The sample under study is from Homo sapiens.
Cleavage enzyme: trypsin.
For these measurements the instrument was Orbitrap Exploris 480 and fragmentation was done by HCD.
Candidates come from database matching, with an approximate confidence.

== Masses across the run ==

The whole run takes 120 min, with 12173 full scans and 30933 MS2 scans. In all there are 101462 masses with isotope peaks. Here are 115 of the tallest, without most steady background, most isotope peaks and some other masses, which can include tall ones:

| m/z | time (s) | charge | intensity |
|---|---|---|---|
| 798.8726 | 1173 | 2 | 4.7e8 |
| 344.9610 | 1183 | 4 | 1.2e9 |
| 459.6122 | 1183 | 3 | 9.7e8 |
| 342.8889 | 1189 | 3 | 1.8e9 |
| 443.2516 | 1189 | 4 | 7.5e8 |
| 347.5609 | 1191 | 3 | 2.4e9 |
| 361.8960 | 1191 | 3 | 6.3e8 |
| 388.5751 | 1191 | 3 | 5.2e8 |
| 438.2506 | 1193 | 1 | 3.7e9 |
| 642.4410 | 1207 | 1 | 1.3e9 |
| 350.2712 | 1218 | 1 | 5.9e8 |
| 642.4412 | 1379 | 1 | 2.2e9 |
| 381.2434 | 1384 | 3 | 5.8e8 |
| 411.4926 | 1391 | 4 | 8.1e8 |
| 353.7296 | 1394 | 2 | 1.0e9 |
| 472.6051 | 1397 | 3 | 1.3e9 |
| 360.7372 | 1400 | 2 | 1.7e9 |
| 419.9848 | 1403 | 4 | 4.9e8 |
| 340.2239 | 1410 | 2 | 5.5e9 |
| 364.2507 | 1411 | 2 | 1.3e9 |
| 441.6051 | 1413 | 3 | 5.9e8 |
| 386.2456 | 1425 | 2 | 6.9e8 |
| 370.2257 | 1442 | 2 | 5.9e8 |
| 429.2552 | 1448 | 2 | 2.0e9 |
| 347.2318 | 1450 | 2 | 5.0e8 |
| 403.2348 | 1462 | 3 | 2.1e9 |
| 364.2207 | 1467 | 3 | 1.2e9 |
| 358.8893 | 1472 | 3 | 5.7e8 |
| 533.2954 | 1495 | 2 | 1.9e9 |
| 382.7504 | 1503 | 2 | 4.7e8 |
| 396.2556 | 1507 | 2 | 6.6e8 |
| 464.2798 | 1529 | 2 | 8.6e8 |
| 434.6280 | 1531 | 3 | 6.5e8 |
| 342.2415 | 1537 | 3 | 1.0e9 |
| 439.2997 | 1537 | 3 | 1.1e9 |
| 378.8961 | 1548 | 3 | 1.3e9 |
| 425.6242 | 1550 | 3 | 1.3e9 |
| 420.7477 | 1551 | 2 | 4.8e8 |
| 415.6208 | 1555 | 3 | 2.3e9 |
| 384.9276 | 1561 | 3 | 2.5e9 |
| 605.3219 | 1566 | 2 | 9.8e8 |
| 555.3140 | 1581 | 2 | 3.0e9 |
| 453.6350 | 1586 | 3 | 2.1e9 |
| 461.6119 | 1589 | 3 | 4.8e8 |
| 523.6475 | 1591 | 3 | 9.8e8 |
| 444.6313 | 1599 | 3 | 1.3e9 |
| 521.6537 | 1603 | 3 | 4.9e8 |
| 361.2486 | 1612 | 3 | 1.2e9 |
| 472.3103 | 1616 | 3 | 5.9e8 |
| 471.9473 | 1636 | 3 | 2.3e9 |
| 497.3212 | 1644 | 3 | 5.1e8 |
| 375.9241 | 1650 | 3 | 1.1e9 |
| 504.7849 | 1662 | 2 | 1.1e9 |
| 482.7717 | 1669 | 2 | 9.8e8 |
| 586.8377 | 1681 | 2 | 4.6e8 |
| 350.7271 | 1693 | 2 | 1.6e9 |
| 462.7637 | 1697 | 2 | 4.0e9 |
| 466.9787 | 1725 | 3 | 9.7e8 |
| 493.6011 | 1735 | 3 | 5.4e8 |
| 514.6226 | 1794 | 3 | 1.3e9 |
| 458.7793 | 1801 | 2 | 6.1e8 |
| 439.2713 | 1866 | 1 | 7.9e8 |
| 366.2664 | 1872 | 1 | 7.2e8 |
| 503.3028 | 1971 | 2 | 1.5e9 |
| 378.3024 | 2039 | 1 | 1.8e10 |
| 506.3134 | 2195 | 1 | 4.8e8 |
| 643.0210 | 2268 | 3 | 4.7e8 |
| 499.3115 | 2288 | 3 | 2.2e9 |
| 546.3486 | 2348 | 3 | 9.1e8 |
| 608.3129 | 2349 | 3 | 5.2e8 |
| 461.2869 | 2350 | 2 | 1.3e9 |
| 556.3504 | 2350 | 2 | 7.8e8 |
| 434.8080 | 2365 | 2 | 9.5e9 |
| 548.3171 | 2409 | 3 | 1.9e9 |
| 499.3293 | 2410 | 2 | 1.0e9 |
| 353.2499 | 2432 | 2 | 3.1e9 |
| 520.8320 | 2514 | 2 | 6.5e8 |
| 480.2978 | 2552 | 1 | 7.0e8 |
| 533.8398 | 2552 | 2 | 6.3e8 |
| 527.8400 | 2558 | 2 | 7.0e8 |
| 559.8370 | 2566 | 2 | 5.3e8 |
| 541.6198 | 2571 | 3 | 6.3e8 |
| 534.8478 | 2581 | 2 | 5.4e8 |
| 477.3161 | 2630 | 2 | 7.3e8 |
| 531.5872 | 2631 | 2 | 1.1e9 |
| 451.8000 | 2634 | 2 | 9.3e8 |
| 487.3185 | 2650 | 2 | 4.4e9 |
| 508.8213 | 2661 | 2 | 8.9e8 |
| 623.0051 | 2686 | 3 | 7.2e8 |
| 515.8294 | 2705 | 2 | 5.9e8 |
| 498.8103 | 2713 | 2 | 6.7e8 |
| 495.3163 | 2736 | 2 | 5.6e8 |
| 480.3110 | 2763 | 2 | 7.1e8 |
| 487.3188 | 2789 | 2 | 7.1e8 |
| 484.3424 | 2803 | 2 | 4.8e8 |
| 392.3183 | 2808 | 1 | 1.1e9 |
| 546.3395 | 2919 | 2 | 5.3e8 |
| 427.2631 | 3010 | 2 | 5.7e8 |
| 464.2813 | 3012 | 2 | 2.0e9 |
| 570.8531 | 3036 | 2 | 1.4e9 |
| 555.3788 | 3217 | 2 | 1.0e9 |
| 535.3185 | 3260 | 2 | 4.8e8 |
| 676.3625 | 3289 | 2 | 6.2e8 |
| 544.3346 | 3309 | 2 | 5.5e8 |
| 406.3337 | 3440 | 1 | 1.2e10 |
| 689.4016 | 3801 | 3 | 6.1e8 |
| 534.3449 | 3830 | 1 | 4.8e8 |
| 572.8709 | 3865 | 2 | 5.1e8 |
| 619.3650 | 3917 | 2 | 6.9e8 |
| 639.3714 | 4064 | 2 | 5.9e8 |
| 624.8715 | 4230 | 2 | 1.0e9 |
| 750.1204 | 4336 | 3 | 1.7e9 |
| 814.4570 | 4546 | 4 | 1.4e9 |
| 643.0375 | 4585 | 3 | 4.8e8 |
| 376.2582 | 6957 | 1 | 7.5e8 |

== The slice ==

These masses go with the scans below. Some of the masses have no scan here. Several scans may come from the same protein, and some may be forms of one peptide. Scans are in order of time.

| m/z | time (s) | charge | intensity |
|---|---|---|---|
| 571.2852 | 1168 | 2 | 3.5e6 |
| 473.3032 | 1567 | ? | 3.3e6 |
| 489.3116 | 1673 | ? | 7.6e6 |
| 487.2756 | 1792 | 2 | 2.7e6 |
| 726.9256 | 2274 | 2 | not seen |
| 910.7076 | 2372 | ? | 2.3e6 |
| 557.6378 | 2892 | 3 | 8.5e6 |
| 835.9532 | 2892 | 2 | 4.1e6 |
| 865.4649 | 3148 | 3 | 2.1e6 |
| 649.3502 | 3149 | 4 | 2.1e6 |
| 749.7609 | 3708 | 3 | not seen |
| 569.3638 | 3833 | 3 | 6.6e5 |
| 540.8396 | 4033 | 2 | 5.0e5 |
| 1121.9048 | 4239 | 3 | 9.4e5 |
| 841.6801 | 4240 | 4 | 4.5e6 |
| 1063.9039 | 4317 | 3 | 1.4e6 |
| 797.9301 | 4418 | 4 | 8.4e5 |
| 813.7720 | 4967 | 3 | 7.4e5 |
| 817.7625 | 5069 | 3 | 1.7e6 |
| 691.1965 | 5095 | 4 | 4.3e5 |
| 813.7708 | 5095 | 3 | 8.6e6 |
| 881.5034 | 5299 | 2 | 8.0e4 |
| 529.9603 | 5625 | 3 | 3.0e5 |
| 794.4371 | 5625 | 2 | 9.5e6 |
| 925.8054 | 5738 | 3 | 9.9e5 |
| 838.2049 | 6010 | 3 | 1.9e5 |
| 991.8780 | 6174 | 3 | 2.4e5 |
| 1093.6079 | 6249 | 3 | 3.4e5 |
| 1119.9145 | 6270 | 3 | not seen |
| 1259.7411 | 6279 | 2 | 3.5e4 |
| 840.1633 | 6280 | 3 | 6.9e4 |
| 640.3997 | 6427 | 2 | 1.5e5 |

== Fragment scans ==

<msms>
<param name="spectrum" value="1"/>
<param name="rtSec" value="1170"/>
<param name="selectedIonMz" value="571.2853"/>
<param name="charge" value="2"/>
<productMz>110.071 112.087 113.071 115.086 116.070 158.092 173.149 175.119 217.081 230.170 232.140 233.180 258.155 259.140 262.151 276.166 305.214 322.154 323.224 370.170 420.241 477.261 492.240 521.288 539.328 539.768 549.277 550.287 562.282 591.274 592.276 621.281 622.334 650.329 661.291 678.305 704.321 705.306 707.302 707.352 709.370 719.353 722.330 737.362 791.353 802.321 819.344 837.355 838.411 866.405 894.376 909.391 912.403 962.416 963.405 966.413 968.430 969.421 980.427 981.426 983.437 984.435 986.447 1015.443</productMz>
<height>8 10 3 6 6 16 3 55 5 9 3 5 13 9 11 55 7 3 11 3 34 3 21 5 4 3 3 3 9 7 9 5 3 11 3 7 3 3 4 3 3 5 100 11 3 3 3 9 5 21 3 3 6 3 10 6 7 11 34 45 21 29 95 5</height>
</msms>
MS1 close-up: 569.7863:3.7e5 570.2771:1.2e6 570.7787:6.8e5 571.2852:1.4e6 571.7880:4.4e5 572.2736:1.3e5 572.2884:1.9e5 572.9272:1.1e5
Peak labels: y_1 (175.12), y_2 (276.17), y_4 (492.24), y_5 (621.28), y_6 (722.33), b_1 (420.24), b_2 (521.29), b_3 (650.33), b_4 (737.36), b_5 (866.41), y_1-NH3 (158.09), y_2-H2O (258.16), y_2-NH3 (259.14), y_6-H2O (704.32), y_6-NH3 (705.31), b_4-H2O (719.35), a_3 (622.33), a_4 (709.37), a_5 (838.41), p-H2O++ (562.28), internal ES (217.08), Imm-R-NH3 (112.09), cleaved tag (305.21)
Peptide call: [TMTpro]-DTESETR
Confidence in the match: high, 99%
Runners-up: none found
Protein: Complement C3 (C3, P01024)

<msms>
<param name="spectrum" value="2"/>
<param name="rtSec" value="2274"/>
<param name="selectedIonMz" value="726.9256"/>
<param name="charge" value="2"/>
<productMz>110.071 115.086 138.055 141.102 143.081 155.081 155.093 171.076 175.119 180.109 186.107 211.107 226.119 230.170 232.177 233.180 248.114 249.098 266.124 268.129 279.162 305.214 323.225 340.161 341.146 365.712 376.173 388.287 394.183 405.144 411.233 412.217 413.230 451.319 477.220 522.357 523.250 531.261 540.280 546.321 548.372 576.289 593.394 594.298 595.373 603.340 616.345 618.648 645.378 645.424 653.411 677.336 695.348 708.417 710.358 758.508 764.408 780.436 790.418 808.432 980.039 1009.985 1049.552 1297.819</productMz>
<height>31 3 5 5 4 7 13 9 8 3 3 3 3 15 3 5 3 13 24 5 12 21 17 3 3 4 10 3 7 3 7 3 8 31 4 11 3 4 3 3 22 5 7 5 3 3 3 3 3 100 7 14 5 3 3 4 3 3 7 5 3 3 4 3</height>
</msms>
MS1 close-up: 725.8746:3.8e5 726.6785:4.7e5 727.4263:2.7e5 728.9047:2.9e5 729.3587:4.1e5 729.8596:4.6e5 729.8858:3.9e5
Peak labels: y_1 (451.32), y_2 (548.37), y_3 (645.42), y_4 (758.51), b_2 (266.12), b_3 (394.18), b_5 (594.30), b_6 (695.35), b_7 (808.43), b_2-H2O (248.11), b_2-NH3 (249.10), b_3-H2O (376.17), b_4-H2O (477.22), b_5-H2O (576.29), b_6-H2O (677.34), b_7-H2O (790.42), a_7 (780.44), Imm-H (110.07), cleaved tag (305.21)
Peptide call: HQQTVTIPPK[TMTpro]
Confidence in the match: high, 99%
Runners-up: none found
Protein: Complement C3 (C3, P01024)

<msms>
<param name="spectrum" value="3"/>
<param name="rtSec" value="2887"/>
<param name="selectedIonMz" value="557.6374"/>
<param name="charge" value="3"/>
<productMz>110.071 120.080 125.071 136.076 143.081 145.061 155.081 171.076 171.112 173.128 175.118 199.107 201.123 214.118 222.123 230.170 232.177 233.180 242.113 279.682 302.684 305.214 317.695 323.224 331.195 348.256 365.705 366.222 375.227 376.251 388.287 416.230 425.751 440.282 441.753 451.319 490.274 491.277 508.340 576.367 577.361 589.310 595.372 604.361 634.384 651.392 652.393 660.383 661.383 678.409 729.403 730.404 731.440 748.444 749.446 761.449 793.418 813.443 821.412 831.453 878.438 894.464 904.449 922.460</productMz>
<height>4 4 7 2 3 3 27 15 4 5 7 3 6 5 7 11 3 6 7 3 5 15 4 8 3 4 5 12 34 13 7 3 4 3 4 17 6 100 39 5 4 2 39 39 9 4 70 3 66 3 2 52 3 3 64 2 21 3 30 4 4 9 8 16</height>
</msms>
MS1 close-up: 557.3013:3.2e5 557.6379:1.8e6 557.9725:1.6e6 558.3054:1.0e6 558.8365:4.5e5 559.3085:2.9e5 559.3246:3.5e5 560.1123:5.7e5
Peak labels: y_1 (451.32), y_2 (508.34), y_3 (595.37), y_4 (652.39), y_5 (749.45), y_5++ (375.23), y_6++ (425.75), b_1 (376.25), b_2 (491.28), b_3 (604.36), b_4 (661.38), b_5 (821.41), b_6 (922.46), y_3-H2O (577.36), y_4-H2O (634.38), y_4-H2O++ (317.70), y_5-H2O (731.44), y_5-H2O++ (366.22), b_6-H2O (904.45), a_1 (348.26), a_3 (576.37), a_5 (793.42), a_6 (894.46), internal GS (145.06), internal PG (155.08), internal IG (171.11), internal TP (199.11), internal PGS (242.11), cleaved tag (305.21)
Peptide call: [TMTpro]-ADIGC[Carbamidomethyl]TPGSGK[TMTpro]
Confidence in the match: high, 99%
Runners-up: none found
Protein: Complement C3 (C3, P01024)

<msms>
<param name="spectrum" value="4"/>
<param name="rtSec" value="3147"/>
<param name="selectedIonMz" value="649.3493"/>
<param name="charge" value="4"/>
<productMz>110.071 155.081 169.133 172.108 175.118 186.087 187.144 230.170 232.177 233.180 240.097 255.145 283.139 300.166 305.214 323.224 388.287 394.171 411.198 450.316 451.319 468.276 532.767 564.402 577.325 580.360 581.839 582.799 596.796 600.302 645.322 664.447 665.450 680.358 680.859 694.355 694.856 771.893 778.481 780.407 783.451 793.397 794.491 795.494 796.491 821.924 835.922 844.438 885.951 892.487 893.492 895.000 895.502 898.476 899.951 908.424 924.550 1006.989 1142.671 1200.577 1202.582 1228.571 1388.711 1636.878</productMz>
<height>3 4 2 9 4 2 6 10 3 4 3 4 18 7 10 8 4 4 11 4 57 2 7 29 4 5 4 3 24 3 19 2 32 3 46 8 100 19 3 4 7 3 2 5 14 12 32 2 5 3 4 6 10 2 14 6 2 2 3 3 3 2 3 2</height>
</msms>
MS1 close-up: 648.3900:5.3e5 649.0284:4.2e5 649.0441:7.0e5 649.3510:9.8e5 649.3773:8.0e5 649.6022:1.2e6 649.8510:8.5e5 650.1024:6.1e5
Peak labels: y_1 (451.32), y_2 (564.40), y_3 (665.45), y_4 (796.49), y_5 (924.55), b_3 (577.33), b_5 (793.40), b_6 (908.42), b_7++ (532.77), b_8++ (596.80), b_9++ (645.32), b_10 (1388.71), b_10++ (694.86), b_12++ (771.89), b_13++ (835.92), b_14++ (899.95), y_4-H2O (778.48), y_13-H2O++ (892.49), b_16-H2O++ (1006.99), internal PG (155.08), internal GQ (186.09), internal PGQ (283.14), internal PGQQ (411.20), cleaved tag (305.21)
Peptide call: [TMTpro]-SGQSEDRQPVPGQQMTLK[TMTpro]
Confidence in the match: high, 99%
Runners-up: none found
Protein: Complement C3 (C3, P01024)

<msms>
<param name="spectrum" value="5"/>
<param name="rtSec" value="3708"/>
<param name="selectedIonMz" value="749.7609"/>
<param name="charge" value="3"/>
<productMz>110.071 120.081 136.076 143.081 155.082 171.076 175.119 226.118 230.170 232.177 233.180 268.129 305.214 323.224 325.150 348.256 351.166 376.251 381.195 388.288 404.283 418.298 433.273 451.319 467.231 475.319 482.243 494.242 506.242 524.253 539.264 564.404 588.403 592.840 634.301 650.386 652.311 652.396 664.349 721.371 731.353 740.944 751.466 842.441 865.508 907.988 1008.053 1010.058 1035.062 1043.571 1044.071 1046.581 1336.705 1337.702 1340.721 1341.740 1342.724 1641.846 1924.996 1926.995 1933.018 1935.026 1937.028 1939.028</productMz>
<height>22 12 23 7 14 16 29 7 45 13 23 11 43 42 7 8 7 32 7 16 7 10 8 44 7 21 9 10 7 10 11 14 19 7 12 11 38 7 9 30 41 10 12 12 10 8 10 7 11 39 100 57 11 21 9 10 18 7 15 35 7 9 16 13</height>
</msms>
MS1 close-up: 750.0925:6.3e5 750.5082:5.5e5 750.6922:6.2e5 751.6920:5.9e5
Peak labels: y_1 (451.32), y_2 (564.40), b_1 (376.25), b_2 (475.32), b_3 (588.40), b_4 (751.47), b_5 (865.51), b_7++ (592.84), b_11++ (842.44), y_6-NH3 (1046.58), a_1 (348.26), Imm-Y (136.08), cleaved tag (305.21)
Peptide call: [TMTpro]-AVLYNYRQNQELK[TMTpro]
Confidence in the match: high, 99%
Runners-up: none found
Protein: Complement C3 (C3, P01024)

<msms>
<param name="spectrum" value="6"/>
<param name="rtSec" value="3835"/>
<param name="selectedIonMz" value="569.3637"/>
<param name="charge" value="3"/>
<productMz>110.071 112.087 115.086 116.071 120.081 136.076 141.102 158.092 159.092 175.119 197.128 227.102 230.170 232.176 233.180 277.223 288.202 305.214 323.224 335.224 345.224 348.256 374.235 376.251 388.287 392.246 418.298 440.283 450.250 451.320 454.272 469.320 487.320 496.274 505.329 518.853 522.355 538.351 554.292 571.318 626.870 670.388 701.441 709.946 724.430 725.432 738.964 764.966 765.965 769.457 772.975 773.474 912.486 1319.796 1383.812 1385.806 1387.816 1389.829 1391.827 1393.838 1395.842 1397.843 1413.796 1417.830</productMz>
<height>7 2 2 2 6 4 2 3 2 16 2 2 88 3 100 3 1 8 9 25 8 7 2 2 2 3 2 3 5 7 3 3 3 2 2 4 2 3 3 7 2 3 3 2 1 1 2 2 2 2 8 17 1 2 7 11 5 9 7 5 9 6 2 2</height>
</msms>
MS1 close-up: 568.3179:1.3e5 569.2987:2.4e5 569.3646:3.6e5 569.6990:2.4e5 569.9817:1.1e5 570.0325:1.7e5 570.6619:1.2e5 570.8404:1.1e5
Peak labels: y_1 (175.12), y_2 (288.20), y_3 (345.22), y_5 (571.32), y_6 (670.39), y_7 (769.46), b_1 (392.25), b_2 (505.33), b_3++ (469.32), b_4++ (518.85), b_8++ (709.95), y_1-NH3 (158.09), y_5-NH3 (554.29), b_2-H2O (487.32), Imm-R-NH3 (112.09), cleaved tag (305.21)
Peptide call: [TMTpro]-SLK[TMTpro]VVPEGIR
Confidence in the match: fairly high, 90%
Runners-up: none found
Protein: Complement C3 (C3, P01024)

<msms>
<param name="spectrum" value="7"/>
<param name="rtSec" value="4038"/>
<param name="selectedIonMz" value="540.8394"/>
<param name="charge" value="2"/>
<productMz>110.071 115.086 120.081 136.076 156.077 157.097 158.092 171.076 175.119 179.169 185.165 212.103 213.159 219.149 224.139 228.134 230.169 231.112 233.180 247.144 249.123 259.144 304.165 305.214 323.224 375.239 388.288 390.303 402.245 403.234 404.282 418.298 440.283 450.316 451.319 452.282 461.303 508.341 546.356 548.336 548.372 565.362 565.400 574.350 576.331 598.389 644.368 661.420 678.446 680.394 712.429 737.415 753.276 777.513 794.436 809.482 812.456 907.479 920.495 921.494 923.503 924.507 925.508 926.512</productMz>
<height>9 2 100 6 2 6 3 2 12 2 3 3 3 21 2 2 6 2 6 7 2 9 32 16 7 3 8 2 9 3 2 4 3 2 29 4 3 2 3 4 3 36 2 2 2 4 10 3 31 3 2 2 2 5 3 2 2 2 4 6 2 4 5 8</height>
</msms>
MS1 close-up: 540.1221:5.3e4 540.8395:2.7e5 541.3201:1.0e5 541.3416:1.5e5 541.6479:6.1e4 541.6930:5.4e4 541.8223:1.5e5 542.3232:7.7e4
Peak labels: y_1 (451.32), y_2 (565.36), y_3 (678.45), y_4 (777.51), b_2 (157.10), b_3 (304.17), b_4 (403.23), y_2-NH3 (548.34), y_3-NH3 (661.42), a_4 (375.24), internal VL-CO (185.17), internal VL (213.16), internal VF-CO (219.15), internal LN (228.13), internal VF (247.14), Imm-F (120.08), cleaved tag (305.21)
Peptide call: GVFVLNK[TMTpro]
Confidence in the match: fairly high, 95%
Runners-up: none found
Protein: Complement C3 (C3, P01024)

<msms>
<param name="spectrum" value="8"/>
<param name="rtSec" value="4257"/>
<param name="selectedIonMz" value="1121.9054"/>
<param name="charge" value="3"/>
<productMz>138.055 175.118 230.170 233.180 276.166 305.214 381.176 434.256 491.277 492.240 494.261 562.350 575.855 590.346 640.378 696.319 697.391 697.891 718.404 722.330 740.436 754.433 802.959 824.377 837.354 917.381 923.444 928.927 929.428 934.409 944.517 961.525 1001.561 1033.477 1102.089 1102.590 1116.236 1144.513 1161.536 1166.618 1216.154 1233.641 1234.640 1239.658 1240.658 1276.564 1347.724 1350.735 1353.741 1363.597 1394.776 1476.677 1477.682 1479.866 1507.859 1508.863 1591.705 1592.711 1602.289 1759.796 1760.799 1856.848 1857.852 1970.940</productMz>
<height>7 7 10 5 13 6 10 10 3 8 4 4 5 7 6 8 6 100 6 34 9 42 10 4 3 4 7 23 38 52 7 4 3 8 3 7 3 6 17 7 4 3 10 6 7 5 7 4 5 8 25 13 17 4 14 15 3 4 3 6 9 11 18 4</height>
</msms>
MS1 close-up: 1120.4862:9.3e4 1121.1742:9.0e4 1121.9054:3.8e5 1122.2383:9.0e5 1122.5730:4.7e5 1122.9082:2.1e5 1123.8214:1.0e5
Relative to scan 1, the neutral mass is about 2222.14 Da heavier. Recurring here: scan 1's y_1, y_2, y_4 and y_6.
Peak labels: y_1 (175.12), y_2 (276.17), y_4 (492.24), y_6 (722.33), y_7 (837.35), y_8 (934.41), y_9 (1033.48), y_10 (1161.54), y_11 (1276.56), y_12 (1363.60), y_13 (1476.68), y_14 (1591.71), y_16 (1759.80), y_17 (1856.85), y_17++ (928.93), b_1 (434.26), b_2 (491.28), b_3 (590.35), b_4 (718.40), b_5++ (575.86), b_6++ (640.38), b_7 (1394.78), b_7++ (697.89), b_8 (1507.86), b_8++ (754.43), b_9++ (802.96), b_12++ (944.52), b_15++ (1102.09), y_8-NH3 (917.38), y_10-NH3 (1144.51), a_3 (562.35), a_8 (1479.87), p-NH3+++ (1116.24), internal PPAD (381.18), internal PPADL (494.26), cleaved tag (305.21), y_17++ isotope (929.43), b_15++ isotope (1102.59), y_13 isotope (1477.68), b_8 isotope (1508.86), y_14 isotope (1592.71), y_16 isotope (1760.80), y_17 isotope (1857.85)
Peptide call: [TMTpro]-EGVQK[TMTpro]EDIPPADLSDQVPDTESETR
Confidence in the match: high, 99%
Runners-up: none found
Protein: Complement C3 (C3, P01024)

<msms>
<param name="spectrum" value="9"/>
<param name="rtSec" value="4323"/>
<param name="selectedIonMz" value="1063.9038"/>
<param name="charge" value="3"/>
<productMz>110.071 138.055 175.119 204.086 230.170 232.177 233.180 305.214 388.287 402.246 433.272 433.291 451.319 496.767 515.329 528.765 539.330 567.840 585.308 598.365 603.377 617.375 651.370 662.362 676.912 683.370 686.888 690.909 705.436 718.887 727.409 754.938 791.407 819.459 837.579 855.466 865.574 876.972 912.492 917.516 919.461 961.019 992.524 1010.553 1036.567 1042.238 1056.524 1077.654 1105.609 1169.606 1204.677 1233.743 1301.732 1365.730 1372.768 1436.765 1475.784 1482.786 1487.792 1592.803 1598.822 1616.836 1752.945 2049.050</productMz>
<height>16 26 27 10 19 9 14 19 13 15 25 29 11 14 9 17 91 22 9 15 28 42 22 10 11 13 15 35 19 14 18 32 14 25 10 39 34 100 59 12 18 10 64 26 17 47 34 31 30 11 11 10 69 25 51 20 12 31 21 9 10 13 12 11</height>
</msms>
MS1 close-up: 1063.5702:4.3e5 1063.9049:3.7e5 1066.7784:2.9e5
Peak labels: y_1 (175.12), y_4 (402.25), y_5 (515.33), y_6 (662.36), y_7 (791.41), y_8 (919.46), y_9 (1056.52), y_9++ (528.77), y_10 (1169.61), y_10++ (585.31), y_12 (1365.73), y_12++ (683.37), y_13 (1436.77), y_13++ (718.89), b_1 (433.27), b_2 (865.57), b_2++ (433.29), b_4 (1077.65), b_4++ (539.33), b_5++ (567.84), b_6 (1233.74), b_6++ (617.38), b_7++ (690.91), b_8++ (754.94), b_9++ (819.46), b_10 (1752.95), b_10++ (876.97), b_11++ (912.49), b_12++ (961.02), b_13++ (1010.55), y_6-CH4SO (598.37), y_7-CH4SO (727.41), y_8-CH4SO (855.47), y_9-CH4SO (992.52), y_9-CH4SO++ (496.77), y_10-CH4SO (1105.61), y_11-CH4SO (1204.68), y_12-CH4SO (1301.73), y_12-CH4SO++ (651.37), y_13-CH4SO (1372.77), y_13-CH4SO++ (686.89), y_14-CH4SO (1487.79), y_15-CH4SO (1616.84), a_2 (837.58), p-CH4SO+++ (1042.24), Imm-H (110.07), cleaved tag (305.21)
Peptide call: [TMTpro]-QK[TMTpro]PDGVFQEDAPVIHQEM[Oxidation]IGGLR via the M+1 peak
Confidence in the match: high, 99%
Runners-up: none found
Protein: Complement C3 (C3, P01024)

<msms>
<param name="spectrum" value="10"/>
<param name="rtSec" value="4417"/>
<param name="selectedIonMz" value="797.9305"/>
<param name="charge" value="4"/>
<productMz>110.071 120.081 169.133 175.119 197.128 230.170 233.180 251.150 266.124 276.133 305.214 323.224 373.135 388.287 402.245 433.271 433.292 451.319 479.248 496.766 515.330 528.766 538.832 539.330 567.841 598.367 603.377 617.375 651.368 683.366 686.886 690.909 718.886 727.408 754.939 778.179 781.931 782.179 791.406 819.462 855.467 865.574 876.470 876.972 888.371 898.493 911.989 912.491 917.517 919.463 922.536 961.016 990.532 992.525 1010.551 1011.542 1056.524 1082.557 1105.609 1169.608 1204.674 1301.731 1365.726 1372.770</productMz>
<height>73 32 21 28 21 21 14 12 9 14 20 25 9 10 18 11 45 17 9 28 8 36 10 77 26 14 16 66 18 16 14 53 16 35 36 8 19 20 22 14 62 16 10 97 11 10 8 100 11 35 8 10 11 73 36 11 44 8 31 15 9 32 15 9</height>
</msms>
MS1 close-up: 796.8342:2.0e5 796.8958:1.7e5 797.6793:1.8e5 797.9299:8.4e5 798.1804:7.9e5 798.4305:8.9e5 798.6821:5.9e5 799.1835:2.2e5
Peak labels: y_1 (175.12), y_4 (402.25), y_5 (515.33), y_7 (791.41), y_8 (919.46), y_9 (1056.52), y_9++ (528.77), y_10 (1169.61), y_12 (1365.73), y_12++ (683.37), y_13++ (718.89), b_1 (433.27), b_2 (865.57), b_2++ (433.29), b_4++ (539.33), b_5++ (567.84), b_6++ (617.38), b_7++ (690.91), b_8++ (754.94), b_9++ (819.46), b_10++ (876.97), b_11++ (912.49), b_12++ (961.02), b_13++ (1010.55), y_6-CH4SO (598.37), y_7-CH4SO (727.41), y_8-CH4SO (855.47), y_9-CH4SO (992.53), y_9-CH4SO++ (496.77), y_10-CH4SO (1105.61), y_11-CH4SO (1204.67), y_12-CH4SO (1301.73), y_12-CH4SO++ (651.37), y_13-CH4SO (1372.77), y_13-CH4SO++ (686.89), p-CH4SO++++ (781.93), internal PV-CO (169.13), internal PV (197.13), internal IH (251.15), internal HQ (266.12), internal FQ (276.13), internal QED (373.14), Imm-H (110.07), Imm-F (120.08), cleaved tag (305.21), p-CH4SO++++ isotope (782.18)
Peptide call: [TMTpro]-QK[TMTpro]PDGVFQEDAPVIHQEM[Oxidation]IGGLR
Confidence in the match: high, 99%
Runners-up: none found
Protein: Complement C3 (C3, P01024)

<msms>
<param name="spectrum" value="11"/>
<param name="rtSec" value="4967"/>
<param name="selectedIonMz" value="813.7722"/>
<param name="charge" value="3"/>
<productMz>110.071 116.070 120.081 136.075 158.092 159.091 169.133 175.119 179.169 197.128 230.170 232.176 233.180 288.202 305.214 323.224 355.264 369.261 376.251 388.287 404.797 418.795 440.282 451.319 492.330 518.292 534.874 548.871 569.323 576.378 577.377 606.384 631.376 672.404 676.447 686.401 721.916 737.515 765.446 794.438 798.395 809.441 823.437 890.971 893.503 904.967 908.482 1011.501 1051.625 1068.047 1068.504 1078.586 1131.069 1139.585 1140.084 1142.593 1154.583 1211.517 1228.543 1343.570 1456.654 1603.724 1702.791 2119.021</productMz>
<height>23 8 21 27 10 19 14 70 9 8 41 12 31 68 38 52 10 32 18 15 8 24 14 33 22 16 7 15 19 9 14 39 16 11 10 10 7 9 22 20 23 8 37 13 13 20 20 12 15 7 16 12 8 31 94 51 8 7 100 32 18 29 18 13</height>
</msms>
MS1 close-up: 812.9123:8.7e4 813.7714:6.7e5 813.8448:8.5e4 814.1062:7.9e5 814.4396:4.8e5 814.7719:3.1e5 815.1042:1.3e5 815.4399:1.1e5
Peak labels: y_1 (175.12), y_2 (288.20), y_4 (518.29), y_5 (631.38), y_6 (794.44), y_7 (908.48), y_8 (1068.50), y_9 (1228.54), y_10 (1343.57), y_11 (1456.65), y_12 (1603.72), y_13 (1702.79), b_1 (737.52), b_1++ (369.26), b_2++ (418.80), b_3++ (492.33), b_4++ (548.87), b_5++ (606.38), b_6++ (686.40), b_8++ (823.44), b_9++ (904.97), y_1-NH3 (158.09), y_9-NH3 (1211.52), b_12-NH3++ (1068.05), Imm-F (120.08), Imm-Y (136.08), cleaved tag (305.21)
Peptide call: [TMTpro]-K[TMTpro]VFLDC[Carbamidomethyl]C[Carbamidomethyl]NYITELR
Confidence in the match: high, 99%
Runners-up: none found
Protein: Complement C3 (C3, P01024)

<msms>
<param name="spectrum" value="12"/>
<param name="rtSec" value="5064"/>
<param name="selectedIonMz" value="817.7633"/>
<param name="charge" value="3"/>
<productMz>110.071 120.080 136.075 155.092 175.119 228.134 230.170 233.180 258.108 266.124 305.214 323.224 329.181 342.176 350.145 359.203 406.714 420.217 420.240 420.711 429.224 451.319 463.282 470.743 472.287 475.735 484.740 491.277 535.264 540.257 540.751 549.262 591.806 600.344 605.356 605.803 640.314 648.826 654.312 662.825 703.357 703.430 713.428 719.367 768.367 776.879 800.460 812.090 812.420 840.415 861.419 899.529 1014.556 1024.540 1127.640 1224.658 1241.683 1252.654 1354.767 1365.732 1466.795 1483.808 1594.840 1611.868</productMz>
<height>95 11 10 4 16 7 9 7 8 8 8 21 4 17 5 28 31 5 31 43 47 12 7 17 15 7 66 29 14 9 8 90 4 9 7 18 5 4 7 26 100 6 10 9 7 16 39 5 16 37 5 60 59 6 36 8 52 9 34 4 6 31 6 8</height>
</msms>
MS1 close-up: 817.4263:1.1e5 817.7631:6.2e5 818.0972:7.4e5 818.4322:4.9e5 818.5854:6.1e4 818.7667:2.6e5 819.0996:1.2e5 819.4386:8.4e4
Peak labels: y_1 (175.12), y_3 (359.20), y_4 (472.29), y_5 (600.34), y_6 (713.43), y_7 (800.46), y_8 (899.53), y_9 (1014.56), y_10 (1127.64), y_11 (1241.68), y_12 (1354.77), y_13 (1483.81), y_14 (1611.87), b_1 (420.24), b_2 (491.28), b_4 (703.36), b_5 (840.42), b_5++ (420.71), b_6++ (484.74), b_7++ (549.26), b_8++ (605.80), b_9++ (662.83), b_10++ (719.37), b_11++ (776.88), y_3-NH3 (342.18), y_4-NH3++ (228.13), y_11-NH3 (1224.66), y_13-NH3 (1466.80), y_14-NH3 (1594.84), b_6-H2O++ (475.74), b_7-H2O++ (540.26), b_7-NH3++ (540.75), b_9-NH3++ (654.31), b_11-NH3++ (768.37), b_13-NH3++ (861.42), a_2 (463.28), a_5 (812.42), p-NH3+++ (812.09), internal QE (258.11), internal HQ (266.12), internal SLQ (329.18), internal PDH (350.15), Imm-H (110.07), cleaved tag (305.21)
Peptide call: [TMTpro]-DAPDHQELNLDVSLQLPSR
Confidence in the match: high, 99%
Runners-up: none found
Protein: Complement C3 (C3, P01024)

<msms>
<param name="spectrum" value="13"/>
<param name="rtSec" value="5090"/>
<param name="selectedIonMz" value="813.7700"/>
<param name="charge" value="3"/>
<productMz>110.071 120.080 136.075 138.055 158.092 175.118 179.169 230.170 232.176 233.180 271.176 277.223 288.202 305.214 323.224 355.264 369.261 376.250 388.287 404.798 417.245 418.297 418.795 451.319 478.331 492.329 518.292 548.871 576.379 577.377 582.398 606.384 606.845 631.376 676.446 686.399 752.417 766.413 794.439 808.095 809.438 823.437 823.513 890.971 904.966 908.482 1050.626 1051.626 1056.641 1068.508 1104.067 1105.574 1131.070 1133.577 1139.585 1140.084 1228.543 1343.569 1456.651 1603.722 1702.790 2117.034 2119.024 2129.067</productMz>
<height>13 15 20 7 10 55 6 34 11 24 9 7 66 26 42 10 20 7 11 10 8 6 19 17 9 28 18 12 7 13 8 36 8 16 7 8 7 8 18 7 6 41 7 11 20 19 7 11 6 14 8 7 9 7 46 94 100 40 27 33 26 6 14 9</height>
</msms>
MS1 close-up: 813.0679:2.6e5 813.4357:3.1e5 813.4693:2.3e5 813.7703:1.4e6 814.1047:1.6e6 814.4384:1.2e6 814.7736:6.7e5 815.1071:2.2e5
The same precursor as scan 11, but 2 min later. The peaks in common include scan 11's y_6, y_7, y_8, y_9, y_10, y_11, y_12 and y_13.
Peak labels: y_1 (175.12), y_2 (288.20), y_3 (417.25), y_4 (518.29), y_5 (631.38), y_6 (794.44), y_7 (908.48), y_8 (1068.51), y_9 (1228.54), y_10 (1343.57), y_11 (1456.65), y_12 (1603.72), y_13 (1702.79), b_1++ (369.26), b_2++ (418.80), b_3++ (492.33), b_4++ (548.87), b_5++ (606.38), b_6++ (686.40), b_7++ (766.41), b_8++ (823.44), b_9++ (904.97), y_1-NH3 (158.09), y_2-NH3 (271.18), p-NH3+++ (808.10), Imm-F (120.08), Imm-Y (136.08), cleaved tag (305.21)
Peptide call: [TMTpro]-K[TMTpro]VFLDC[Carbamidomethyl]C[Carbamidomethyl]NYITELR
Confidence in the match: high, 99%
Runners-up: none found
Protein: Complement C3 (C3, P01024)

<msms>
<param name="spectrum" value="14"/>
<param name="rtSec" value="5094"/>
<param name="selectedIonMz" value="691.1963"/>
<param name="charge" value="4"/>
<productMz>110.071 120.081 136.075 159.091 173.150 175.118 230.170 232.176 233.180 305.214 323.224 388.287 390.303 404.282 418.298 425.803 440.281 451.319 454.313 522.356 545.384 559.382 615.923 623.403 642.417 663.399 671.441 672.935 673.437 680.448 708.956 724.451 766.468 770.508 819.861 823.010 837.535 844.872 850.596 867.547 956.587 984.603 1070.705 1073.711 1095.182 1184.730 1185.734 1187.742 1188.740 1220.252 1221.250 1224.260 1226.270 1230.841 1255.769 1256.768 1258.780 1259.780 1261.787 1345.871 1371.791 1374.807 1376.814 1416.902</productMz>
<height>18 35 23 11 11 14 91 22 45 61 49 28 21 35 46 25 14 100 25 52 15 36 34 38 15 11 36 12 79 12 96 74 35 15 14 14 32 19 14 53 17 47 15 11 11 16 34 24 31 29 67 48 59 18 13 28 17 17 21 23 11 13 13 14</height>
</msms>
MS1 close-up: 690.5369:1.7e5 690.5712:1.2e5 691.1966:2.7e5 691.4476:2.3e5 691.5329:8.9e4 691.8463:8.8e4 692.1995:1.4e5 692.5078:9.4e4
Peak labels: y_1 (451.32), y_2 (522.36), y_3 (623.40), y_4 (724.45), y_5 (837.54), y_6 (984.60), y_7 (1416.90), y_7++ (708.96), y_8++ (766.47), y_9++ (823.01), y_12++ (956.59), b_1 (418.30), b_2 (850.60), b_2++ (425.80), b_3++ (454.31), b_5++ (559.38), b_6 (1230.84), b_6++ (615.92), b_7 (1345.87), b_7++ (673.44), b_9+++ (642.42), a_1 (390.30), Imm-F (120.08), cleaved tag (305.21)
Peptide call: [TMTpro]-LK[TMTpro]GPLLN[Deamidated]K[TMTpro]FLTTAK[TMTpro]
Confidence in the match: high, 99%
Runners-up: none found
Protein: Complement C3 (C3, P01024)

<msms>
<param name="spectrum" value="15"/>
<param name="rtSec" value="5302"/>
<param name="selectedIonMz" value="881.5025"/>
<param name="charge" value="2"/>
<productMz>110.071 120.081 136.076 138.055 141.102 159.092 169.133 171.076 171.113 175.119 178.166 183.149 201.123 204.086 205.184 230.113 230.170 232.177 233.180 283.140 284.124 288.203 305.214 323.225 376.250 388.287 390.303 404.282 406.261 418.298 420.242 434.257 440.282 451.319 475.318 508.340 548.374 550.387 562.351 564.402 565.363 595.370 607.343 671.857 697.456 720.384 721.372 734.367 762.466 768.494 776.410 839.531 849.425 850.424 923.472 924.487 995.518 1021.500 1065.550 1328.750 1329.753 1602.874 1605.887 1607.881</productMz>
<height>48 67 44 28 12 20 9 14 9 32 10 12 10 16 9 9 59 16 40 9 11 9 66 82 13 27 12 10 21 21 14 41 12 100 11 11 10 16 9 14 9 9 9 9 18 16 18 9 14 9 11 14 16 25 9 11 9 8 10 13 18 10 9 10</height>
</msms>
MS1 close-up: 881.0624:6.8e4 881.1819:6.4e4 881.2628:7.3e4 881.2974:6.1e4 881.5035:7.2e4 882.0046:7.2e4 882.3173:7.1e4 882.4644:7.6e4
Peak labels: y_1 (451.32), y_2 (550.39), y_3 (697.46), y_4 (768.49), y_5 (839.53), y_10 (1328.75), b_1 (434.26), b_5 (776.41), b_6 (923.47), b_8 (1065.55), y_9-H2O++ (607.34), a_1 (406.26), Imm-F (120.08), cleaved tag (305.21), y_10 isotope (1329.75)
Peptide call: [TMTpro]-Q[Deamidated]PSSAFAAFVK[TMTpro]
Confidence in the match: high, 99%
Runners-up: none found
Protein: Complement C3 (C3, P01024)

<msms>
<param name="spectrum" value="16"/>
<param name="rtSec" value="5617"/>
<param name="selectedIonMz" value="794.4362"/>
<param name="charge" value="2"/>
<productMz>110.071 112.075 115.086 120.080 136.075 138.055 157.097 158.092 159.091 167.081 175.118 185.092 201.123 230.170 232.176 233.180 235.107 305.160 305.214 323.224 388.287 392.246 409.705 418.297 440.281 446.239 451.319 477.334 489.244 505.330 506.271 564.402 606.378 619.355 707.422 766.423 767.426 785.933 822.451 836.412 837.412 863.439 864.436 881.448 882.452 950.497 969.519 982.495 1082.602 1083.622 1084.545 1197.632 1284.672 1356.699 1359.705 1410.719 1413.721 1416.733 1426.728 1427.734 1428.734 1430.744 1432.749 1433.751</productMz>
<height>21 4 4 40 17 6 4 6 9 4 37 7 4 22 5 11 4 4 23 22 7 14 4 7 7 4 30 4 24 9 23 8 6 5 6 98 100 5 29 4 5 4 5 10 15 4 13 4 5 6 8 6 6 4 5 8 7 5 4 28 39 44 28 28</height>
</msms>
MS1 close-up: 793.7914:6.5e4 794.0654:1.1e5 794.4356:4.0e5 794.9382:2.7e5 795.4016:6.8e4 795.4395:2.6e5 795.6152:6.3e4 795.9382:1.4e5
Peak labels: y_1 (175.12), y_4 (506.27), y_5 (619.36), y_6 (766.42), y_7 (881.45), y_8 (982.50), b_1 (392.25), b_2 (505.33), b_3 (606.38), b_4 (707.42), b_5 (822.45), b_6 (969.52), b_7 (1082.60), y_1-NH3 (158.09), y_2-NH3 (305.16), y_4-NH3 (489.24), y_7-H2O (863.44), a_2 (477.33), Imm-F (120.08), cleaved tag (305.21), y_7-H2O isotope (864.44)
Peptide call: [TMTpro]-SITTDFIPSFR
Confidence in the match: high, 99%
Runners-up: none found
Protein: Complement C3 (C3, P01024)

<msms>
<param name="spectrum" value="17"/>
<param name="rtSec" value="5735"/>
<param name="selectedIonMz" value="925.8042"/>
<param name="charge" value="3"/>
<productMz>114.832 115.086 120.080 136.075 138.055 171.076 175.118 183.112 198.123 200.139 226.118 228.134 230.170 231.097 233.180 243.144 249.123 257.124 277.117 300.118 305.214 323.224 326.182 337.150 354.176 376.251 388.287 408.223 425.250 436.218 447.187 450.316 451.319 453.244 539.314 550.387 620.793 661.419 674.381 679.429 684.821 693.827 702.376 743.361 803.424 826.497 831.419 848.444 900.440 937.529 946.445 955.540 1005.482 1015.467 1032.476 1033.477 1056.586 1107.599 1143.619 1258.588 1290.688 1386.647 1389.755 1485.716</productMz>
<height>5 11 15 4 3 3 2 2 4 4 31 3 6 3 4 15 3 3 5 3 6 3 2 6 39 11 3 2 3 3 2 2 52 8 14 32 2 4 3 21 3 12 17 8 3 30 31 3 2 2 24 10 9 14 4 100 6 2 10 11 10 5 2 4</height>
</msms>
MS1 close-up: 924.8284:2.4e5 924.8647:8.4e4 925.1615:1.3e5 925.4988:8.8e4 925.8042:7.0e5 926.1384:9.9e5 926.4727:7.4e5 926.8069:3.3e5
Peak labels: y_1 (451.32), y_2 (550.39), y_3 (679.43), y_4 (826.50), y_5 (955.54), y_6 (1056.59), y_7 (1143.62), y_8 (1290.69), y_9 (1389.76), b_1 (376.25), b_2 (539.31), b_3 (702.38), b_4 (831.42), b_5 (946.45), b_6 (1033.48), b_8 (1258.59), b_9 (1386.65), b_10 (1485.72), y_3-H2O (661.42), y_5-H2O (937.53), b_6-H2O (1015.47), a_3 (674.38), a_4 (803.42), a_6 (1005.48), internal PQ-CO (198.12), internal QV-CO (200.14), internal PQ (226.12), internal QV (228.13), internal TE (231.10), internal EF-CO (249.12), internal QQ (257.12), internal EF (277.12), internal N[Deamidated]SP (300.12), internal PQQ (354.18), internal PQQV (453.24), Imm-F (120.08), Imm-Y (136.08), cleaved tag (305.21)
Peptide call: [TMTpro]-AYYEN[Deamidated]SPQQVFSTEFEVK[TMTpro]
Confidence in the match: high, 99%
Runners-up: none found
Protein: Complement C3 (C3, P01024)

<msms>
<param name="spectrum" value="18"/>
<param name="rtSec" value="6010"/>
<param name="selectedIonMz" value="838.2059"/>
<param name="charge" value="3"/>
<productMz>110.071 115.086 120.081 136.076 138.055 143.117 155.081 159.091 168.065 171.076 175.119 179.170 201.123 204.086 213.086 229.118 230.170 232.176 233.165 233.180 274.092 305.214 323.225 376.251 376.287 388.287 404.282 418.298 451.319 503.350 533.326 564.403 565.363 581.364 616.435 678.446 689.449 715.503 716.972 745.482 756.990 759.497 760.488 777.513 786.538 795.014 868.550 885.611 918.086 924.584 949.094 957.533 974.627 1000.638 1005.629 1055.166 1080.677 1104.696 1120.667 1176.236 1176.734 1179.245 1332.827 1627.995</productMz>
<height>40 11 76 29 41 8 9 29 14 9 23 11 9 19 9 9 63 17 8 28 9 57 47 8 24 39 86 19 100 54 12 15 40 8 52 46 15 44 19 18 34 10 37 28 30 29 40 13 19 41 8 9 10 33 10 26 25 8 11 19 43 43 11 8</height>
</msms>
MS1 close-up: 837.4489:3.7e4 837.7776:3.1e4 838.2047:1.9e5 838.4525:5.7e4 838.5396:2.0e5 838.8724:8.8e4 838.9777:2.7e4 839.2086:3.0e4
Compared with scan 7, this peptide measures about 1431.93 Da heavier. The peaks in common include that scan's y_1, y_2, y_3 and y_4.
Peak labels: y_1 (451.32), y_2 (565.36), y_3 (678.45), y_4 (777.51), y_5 (924.58), y_7 (1080.68), y_8++ (756.99), y_9 (1628.00), y_12++ (949.09), y_13++ (1005.63), y_14++ (1055.17), b_1 (404.28), b_2 (503.35), b_3 (616.44), b_4 (715.50), b_5 (786.54), b_6 (885.61), b_7 (1000.64), b_8++ (716.97), b_9++ (745.48), b_10++ (795.01), b_11++ (868.55), b_12++ (918.09), b_13++ (974.63), y_4-NH3 (760.49), a_1 (376.29), Imm-F (120.08), cleaved tag (305.21)
Peptide call: [TMTpro]-VVLVAVDK[TMTpro]GVFVLNK[TMTpro]
Confidence in the match: high, 99%
Runners-up: none found
Protein: Complement C3 (C3, P01024)

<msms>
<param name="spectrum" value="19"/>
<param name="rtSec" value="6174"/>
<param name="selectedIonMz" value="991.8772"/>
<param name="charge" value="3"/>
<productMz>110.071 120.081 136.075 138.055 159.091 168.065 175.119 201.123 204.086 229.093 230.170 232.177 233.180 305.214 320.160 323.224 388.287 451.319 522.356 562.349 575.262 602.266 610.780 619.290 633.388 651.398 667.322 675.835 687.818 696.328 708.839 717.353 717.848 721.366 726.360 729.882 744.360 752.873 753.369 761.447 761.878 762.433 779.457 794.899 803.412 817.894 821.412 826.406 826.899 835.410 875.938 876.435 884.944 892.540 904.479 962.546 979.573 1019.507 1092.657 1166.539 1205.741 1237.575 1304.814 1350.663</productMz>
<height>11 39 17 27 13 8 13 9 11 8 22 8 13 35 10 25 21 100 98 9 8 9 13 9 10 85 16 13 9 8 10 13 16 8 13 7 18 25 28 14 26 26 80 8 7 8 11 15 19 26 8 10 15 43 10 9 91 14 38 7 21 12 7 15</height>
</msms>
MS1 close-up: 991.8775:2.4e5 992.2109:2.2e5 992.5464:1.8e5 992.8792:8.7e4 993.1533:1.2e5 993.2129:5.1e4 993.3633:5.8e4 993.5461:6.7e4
Peak labels: y_1 (451.32), y_2 (522.36), y_3 (651.40), y_4 (779.46), y_5 (892.54), y_6 (979.57), y_7 (1092.66), y_8 (1205.74), y_9 (1304.81), b_2 (229.09), b_5 (904.48), b_6 (1019.51), b_7 (1166.54), b_8 (1237.58), b_8++ (619.29), b_9 (1350.66), b_9++ (675.84), b_10++ (726.36), b_11++ (761.88), b_12++ (835.41), b_13++ (884.94), y_3-H2O (633.39), y_4-H2O (761.45), y_4-NH3 (762.43), y_6-NH3 (962.55), b_7-NH3++ (575.26), b_8-NH3++ (610.78), b_9-NH3++ (667.32), b_10-H2O++ (717.35), b_10-NH3++ (717.85), b_11-H2O++ (752.87), b_11-NH3++ (753.37), b_12-H2O++ (826.41), b_12-NH3++ (826.90), b_13-H2O++ (875.94), b_13-NH3++ (876.44), internal IS (201.12), internal TAF (320.16), internal EK[TMTpro] (562.35), Imm-F (120.08), cleaved tag (305.21)
Peptide call: NNNEK[TMTpro]DM[Oxidation]ALTAFVLISLQEAK[TMTpro]
Confidence in the match: high, 99%
Runners-up: none found
Protein: Complement C3 (C3, P01024)

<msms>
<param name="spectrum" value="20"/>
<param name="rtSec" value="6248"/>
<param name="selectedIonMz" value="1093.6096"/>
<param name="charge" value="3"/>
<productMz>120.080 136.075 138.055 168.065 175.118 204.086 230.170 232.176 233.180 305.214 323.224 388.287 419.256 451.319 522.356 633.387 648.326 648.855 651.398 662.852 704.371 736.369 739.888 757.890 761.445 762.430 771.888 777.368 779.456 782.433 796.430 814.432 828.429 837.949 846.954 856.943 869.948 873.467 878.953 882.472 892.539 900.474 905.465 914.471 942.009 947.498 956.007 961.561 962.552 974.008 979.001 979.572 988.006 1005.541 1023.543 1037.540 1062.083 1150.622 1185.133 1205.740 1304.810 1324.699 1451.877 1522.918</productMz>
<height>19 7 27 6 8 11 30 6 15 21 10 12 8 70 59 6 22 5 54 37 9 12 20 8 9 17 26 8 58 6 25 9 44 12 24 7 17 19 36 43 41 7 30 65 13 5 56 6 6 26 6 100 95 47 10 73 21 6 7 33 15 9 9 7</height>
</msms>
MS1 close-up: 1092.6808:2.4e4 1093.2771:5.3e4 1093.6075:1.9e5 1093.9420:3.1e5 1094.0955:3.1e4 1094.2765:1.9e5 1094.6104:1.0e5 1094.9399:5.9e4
Relative to scan 19, the neutral mass is about 305.20 Da heavier. The peaks in common include that scan's y_1, y_2, y_3, y_4, y_5, y_6, y_8 and y_9. Moved by the same mass, divided by the ion's charge: that scan's b_6 to 1324.70, b_8++ to 771.89, b_9++ to 828.43, b_10++ to 878.95, b_11++ to 914.47.
Peak labels: y_1 (451.32), y_2 (522.36), y_3 (651.40), y_4 (779.46), y_5 (892.54), y_6 (979.57), y_8 (1205.74), y_9 (1304.81), y_10 (1451.88), y_11 (1522.92), b_1 (419.26), b_3 (648.33), b_4 (777.37), b_6 (1324.70), b_6++ (662.85), b_7++ (736.37), b_8++ (771.89), b_9++ (828.43), b_10++ (878.95), b_11++ (914.47), b_12++ (988.01), b_13++ (1037.54), b_15++ (1150.62), y_3-H2O (633.39), y_4-H2O (761.45), y_4-NH3 (762.43), y_6-H2O (961.56), y_6-NH3 (962.55), b_10-H2O++ (869.95), b_11-H2O++ (905.47), b_12-H2O++ (979.00), b_16-H2O++ (1185.13), Imm-F (120.08), cleaved tag (305.21)
Peptide call: [TMTpro]-NNN[Deamidated]EK[TMTpro]DM[Oxidation]ALTAFVLISLQEAK[TMTpro]
Confidence in the match: low, 60%
Runners-up: [TMTpro]-NN[Deamidated]NEK[TMTpro]DM[Oxidation]ALTAFVLISLQEAK[TMTpro], very low, 30%; [TMTpro]-N[Deamidated]NNEK[TMTpro]DM[Oxidation]ALTAFVLISLQEAK[TMTpro], very low, 5%
These differ only in where the modification sits.
Protein: Complement C3 (C3, P01024)

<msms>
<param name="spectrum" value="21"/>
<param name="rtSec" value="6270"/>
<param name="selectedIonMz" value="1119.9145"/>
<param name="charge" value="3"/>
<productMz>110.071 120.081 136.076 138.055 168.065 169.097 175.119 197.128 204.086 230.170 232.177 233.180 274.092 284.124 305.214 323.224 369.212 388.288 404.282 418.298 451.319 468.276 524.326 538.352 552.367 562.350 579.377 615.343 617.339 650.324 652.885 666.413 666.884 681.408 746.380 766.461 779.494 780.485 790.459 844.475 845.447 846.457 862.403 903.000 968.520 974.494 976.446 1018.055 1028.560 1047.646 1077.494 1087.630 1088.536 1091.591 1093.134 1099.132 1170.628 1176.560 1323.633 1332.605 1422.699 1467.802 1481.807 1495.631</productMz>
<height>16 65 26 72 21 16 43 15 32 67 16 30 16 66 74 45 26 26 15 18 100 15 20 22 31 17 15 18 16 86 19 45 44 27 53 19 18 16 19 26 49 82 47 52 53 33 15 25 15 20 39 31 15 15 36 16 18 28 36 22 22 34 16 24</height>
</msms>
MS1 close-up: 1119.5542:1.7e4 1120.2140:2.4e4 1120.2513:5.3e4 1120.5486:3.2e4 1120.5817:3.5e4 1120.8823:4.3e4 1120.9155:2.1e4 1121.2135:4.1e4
Peak labels: y_1 (175.12), y_6 (650.32), y_8 (862.40), y_9 (976.45), y_10 (1077.49), y_11 (1176.56), y_12 (1323.63), y_13 (1422.70), b_1 (468.28), b_2 (615.34), b_3 (1047.65), b_3++ (524.33), b_6++ (666.88), b_9++ (846.46), b_10++ (903.00), b_11++ (968.52), b_12++ (1018.06), b_13++ (1091.59), Imm-F (120.08), Imm-Y (136.08), cleaved tag (305.21)
Peptide call: [TMTpro]-YFK[TMTpro]PGMPFDLMVFVTNPDGSPAYR
Confidence in the match: high, 99%
Runners-up: none found
Protein: Complement C3 (C3, P01024)

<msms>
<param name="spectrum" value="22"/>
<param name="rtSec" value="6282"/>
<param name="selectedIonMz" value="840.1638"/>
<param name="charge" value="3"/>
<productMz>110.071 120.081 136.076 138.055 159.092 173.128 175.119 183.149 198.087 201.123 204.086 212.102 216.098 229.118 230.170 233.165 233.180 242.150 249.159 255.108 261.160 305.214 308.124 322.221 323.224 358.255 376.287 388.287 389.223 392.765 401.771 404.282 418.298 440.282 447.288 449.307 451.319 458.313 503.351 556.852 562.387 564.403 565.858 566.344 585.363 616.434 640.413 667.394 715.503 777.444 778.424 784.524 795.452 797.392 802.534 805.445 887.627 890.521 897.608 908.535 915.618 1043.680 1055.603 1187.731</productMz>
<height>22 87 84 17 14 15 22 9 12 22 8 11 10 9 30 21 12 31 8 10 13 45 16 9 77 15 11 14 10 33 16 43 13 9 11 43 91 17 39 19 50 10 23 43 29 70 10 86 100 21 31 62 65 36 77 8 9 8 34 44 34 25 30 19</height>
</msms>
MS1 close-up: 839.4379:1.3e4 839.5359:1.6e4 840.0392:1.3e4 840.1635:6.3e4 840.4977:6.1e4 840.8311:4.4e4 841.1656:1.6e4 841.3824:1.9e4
Peak labels: y_1 (451.32), y_2 (566.34), y_3 (667.39), y_4 (795.45), y_5 (908.54), y_6 (1055.60), b_1 (404.28), b_2 (503.35), b_3 (616.43), b_4 (715.50), b_5 (802.53), b_6 (915.62), b_7 (1043.68), b_9 (1187.73), y_4-H2O (777.44), y_4-NH3 (778.42), y_4-H2O++ (389.22), y_5-H2O (890.52), b_5-H2O (784.52), b_6-H2O (897.61), a_1 (376.29), a_6 (887.63), internal SL-CO (173.13), internal QS-H2O (198.09), internal SL (201.12), internal QS (216.10), internal LF-CO (233.17), internal LQ (242.15), internal LF (261.16), internal SGY (308.12), Imm-F (120.08), Imm-Y (136.08), cleaved tag (305.21)
Peptide call: [TMTpro]-VVLVSLQSGYLFIQTDK[TMTpro]
Confidence in the match: high, 99%
Runners-up: none found
Protein: Complement C3 (C3, P01024)

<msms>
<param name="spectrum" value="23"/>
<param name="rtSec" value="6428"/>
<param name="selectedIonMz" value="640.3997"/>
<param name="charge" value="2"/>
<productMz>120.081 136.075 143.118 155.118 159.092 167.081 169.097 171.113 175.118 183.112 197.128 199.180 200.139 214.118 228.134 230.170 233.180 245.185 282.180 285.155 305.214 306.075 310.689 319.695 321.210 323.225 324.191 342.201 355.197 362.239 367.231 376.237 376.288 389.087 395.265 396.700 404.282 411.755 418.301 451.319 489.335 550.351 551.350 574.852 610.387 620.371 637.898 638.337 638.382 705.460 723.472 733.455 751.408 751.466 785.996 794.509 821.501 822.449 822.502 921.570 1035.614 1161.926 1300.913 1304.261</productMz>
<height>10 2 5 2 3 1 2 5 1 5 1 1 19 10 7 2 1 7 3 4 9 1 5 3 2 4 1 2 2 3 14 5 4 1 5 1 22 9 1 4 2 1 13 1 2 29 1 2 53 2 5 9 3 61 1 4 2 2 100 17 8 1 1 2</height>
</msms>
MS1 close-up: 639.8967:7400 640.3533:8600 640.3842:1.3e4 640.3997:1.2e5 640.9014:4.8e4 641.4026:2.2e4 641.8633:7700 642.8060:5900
Peak labels: y_2 (245.19), b_1 (404.28), b_2 (551.35), b_3 (638.38), b_4 (751.47), b_5 (822.50), b_6 (921.57), b_7 (1035.61), y_3-NH3 (342.20), b_3-H2O (620.37), b_4-H2O (733.46), a_1 (376.29), a_3 (610.39), a_4 (723.47), a_5 (794.51), internal AV-CO (143.12), internal AV (171.11), internal NL-CO (200.14), internal VN (214.12), internal NL (228.13), internal AVN (285.16), Imm-F (120.08), cleaved tag (305.21)
Peptide call: [TMTpro]-VFSLAVNLI
Confidence in the match: high, 99%
Runners-up: none found
Protein: Complement C3 (C3, P01024)

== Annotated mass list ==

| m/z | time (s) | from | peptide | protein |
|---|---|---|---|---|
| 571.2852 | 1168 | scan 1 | [TMTpro]-DTESETR | C3 |
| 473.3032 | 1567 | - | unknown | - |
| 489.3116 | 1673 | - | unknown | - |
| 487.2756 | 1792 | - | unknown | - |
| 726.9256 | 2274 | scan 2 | HQQTVTIPPK[TMTpro] | C3 |
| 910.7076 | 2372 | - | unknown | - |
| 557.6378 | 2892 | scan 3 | [TMTpro]-ADIGC[Carbamidomethyl]TPGSGK[TMTpro] | C3 |
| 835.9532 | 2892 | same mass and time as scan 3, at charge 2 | [TMTpro]-ADIGC[Carbamidomethyl]TPGSGK[TMTpro] | C3 |
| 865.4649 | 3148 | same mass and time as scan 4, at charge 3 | [TMTpro]-SGQSEDRQPVPGQQMTLK[TMTpro] | C3 |
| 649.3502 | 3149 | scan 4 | [TMTpro]-SGQSEDRQPVPGQQMTLK[TMTpro] | C3 |
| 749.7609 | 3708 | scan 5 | [TMTpro]-AVLYNYRQNQELK[TMTpro] | C3 |
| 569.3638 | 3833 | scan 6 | [TMTpro]-SLK[TMTpro]VVPEGIR | C3 |
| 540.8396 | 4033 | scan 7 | GVFVLNK[TMTpro] | C3 |
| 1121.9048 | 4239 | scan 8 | [TMTpro]-EGVQK[TMTpro]EDIPPADLSDQVPDTESETR | C3 |
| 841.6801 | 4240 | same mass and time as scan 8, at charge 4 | [TMTpro]-EGVQK[TMTpro]EDIPPADLSDQVPDTESETR | C3 |
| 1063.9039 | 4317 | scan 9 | [TMTpro]-QK[TMTpro]PDGVFQEDAPVIHQEM[Oxidation]IGGLR via the M+1 peak | C3 |
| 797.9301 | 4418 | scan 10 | [TMTpro]-QK[TMTpro]PDGVFQEDAPVIHQEM[Oxidation]IGGLR | C3 |
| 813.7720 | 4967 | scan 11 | [TMTpro]-K[TMTpro]VFLDC[Carbamidomethyl]C[Carbamidomethyl]NYITELR | C3 |
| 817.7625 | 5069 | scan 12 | [TMTpro]-DAPDHQELNLDVSLQLPSR | C3 |
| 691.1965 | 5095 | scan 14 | [TMTpro]-LK[TMTpro]GPLLN[Deamidated]K[TMTpro]FLTTAK[TMTpro] | C3 |
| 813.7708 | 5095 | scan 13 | [TMTpro]-K[TMTpro]VFLDC[Carbamidomethyl]C[Carbamidomethyl]NYITELR | C3 |
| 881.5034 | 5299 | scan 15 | [TMTpro]-Q[Deamidated]PSSAFAAFVK[TMTpro] | C3 |
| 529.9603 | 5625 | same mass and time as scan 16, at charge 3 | [TMTpro]-SITTDFIPSFR | C3 |
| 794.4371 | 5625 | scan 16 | [TMTpro]-SITTDFIPSFR | C3 |
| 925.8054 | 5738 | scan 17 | [TMTpro]-AYYEN[Deamidated]SPQQVFSTEFEVK[TMTpro] | C3 |
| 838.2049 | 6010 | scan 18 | [TMTpro]-VVLVAVDK[TMTpro]GVFVLNK[TMTpro] | C3 |
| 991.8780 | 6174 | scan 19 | NNNEK[TMTpro]DM[Oxidation]ALTAFVLISLQEAK[TMTpro] | C3 |
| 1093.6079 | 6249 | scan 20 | [TMTpro]-NNN[Deamidated]EK[TMTpro]DM[Oxidation]ALTAFVLISLQEAK[TMTpro] (site uncertain) | C3 |
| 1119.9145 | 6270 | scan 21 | [TMTpro]-YFK[TMTpro]PGMPFDLMVFVTNPDGSPAYR | C3 |
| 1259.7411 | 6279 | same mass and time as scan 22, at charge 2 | [TMTpro]-VVLVSLQSGYLFIQTDK[TMTpro] | C3 |
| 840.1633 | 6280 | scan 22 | [TMTpro]-VVLVSLQSGYLFIQTDK[TMTpro] | C3 |
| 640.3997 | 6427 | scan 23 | [TMTpro]-VFSLAVNLI | C3 |

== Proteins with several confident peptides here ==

- Scans 1, 2, 3, 4, 5, 6, 7, 8, 9, 10, 11, 12, 13, 14, 15, 16, 17, 18, 19, 20, 21, 22 and 23: 20 peptides of Complement C3 (C3, P01024). These scans cover residues 120-136, 208-225, 363-386, 520-530, 567-584, 593-607, 623-633, 722-735, 849-861, 882-891, 928-937, 955-979, 1061-1071, 1085-1093, 1112-1155, 1202-1215 and 1285-1303 of its 1663 residues.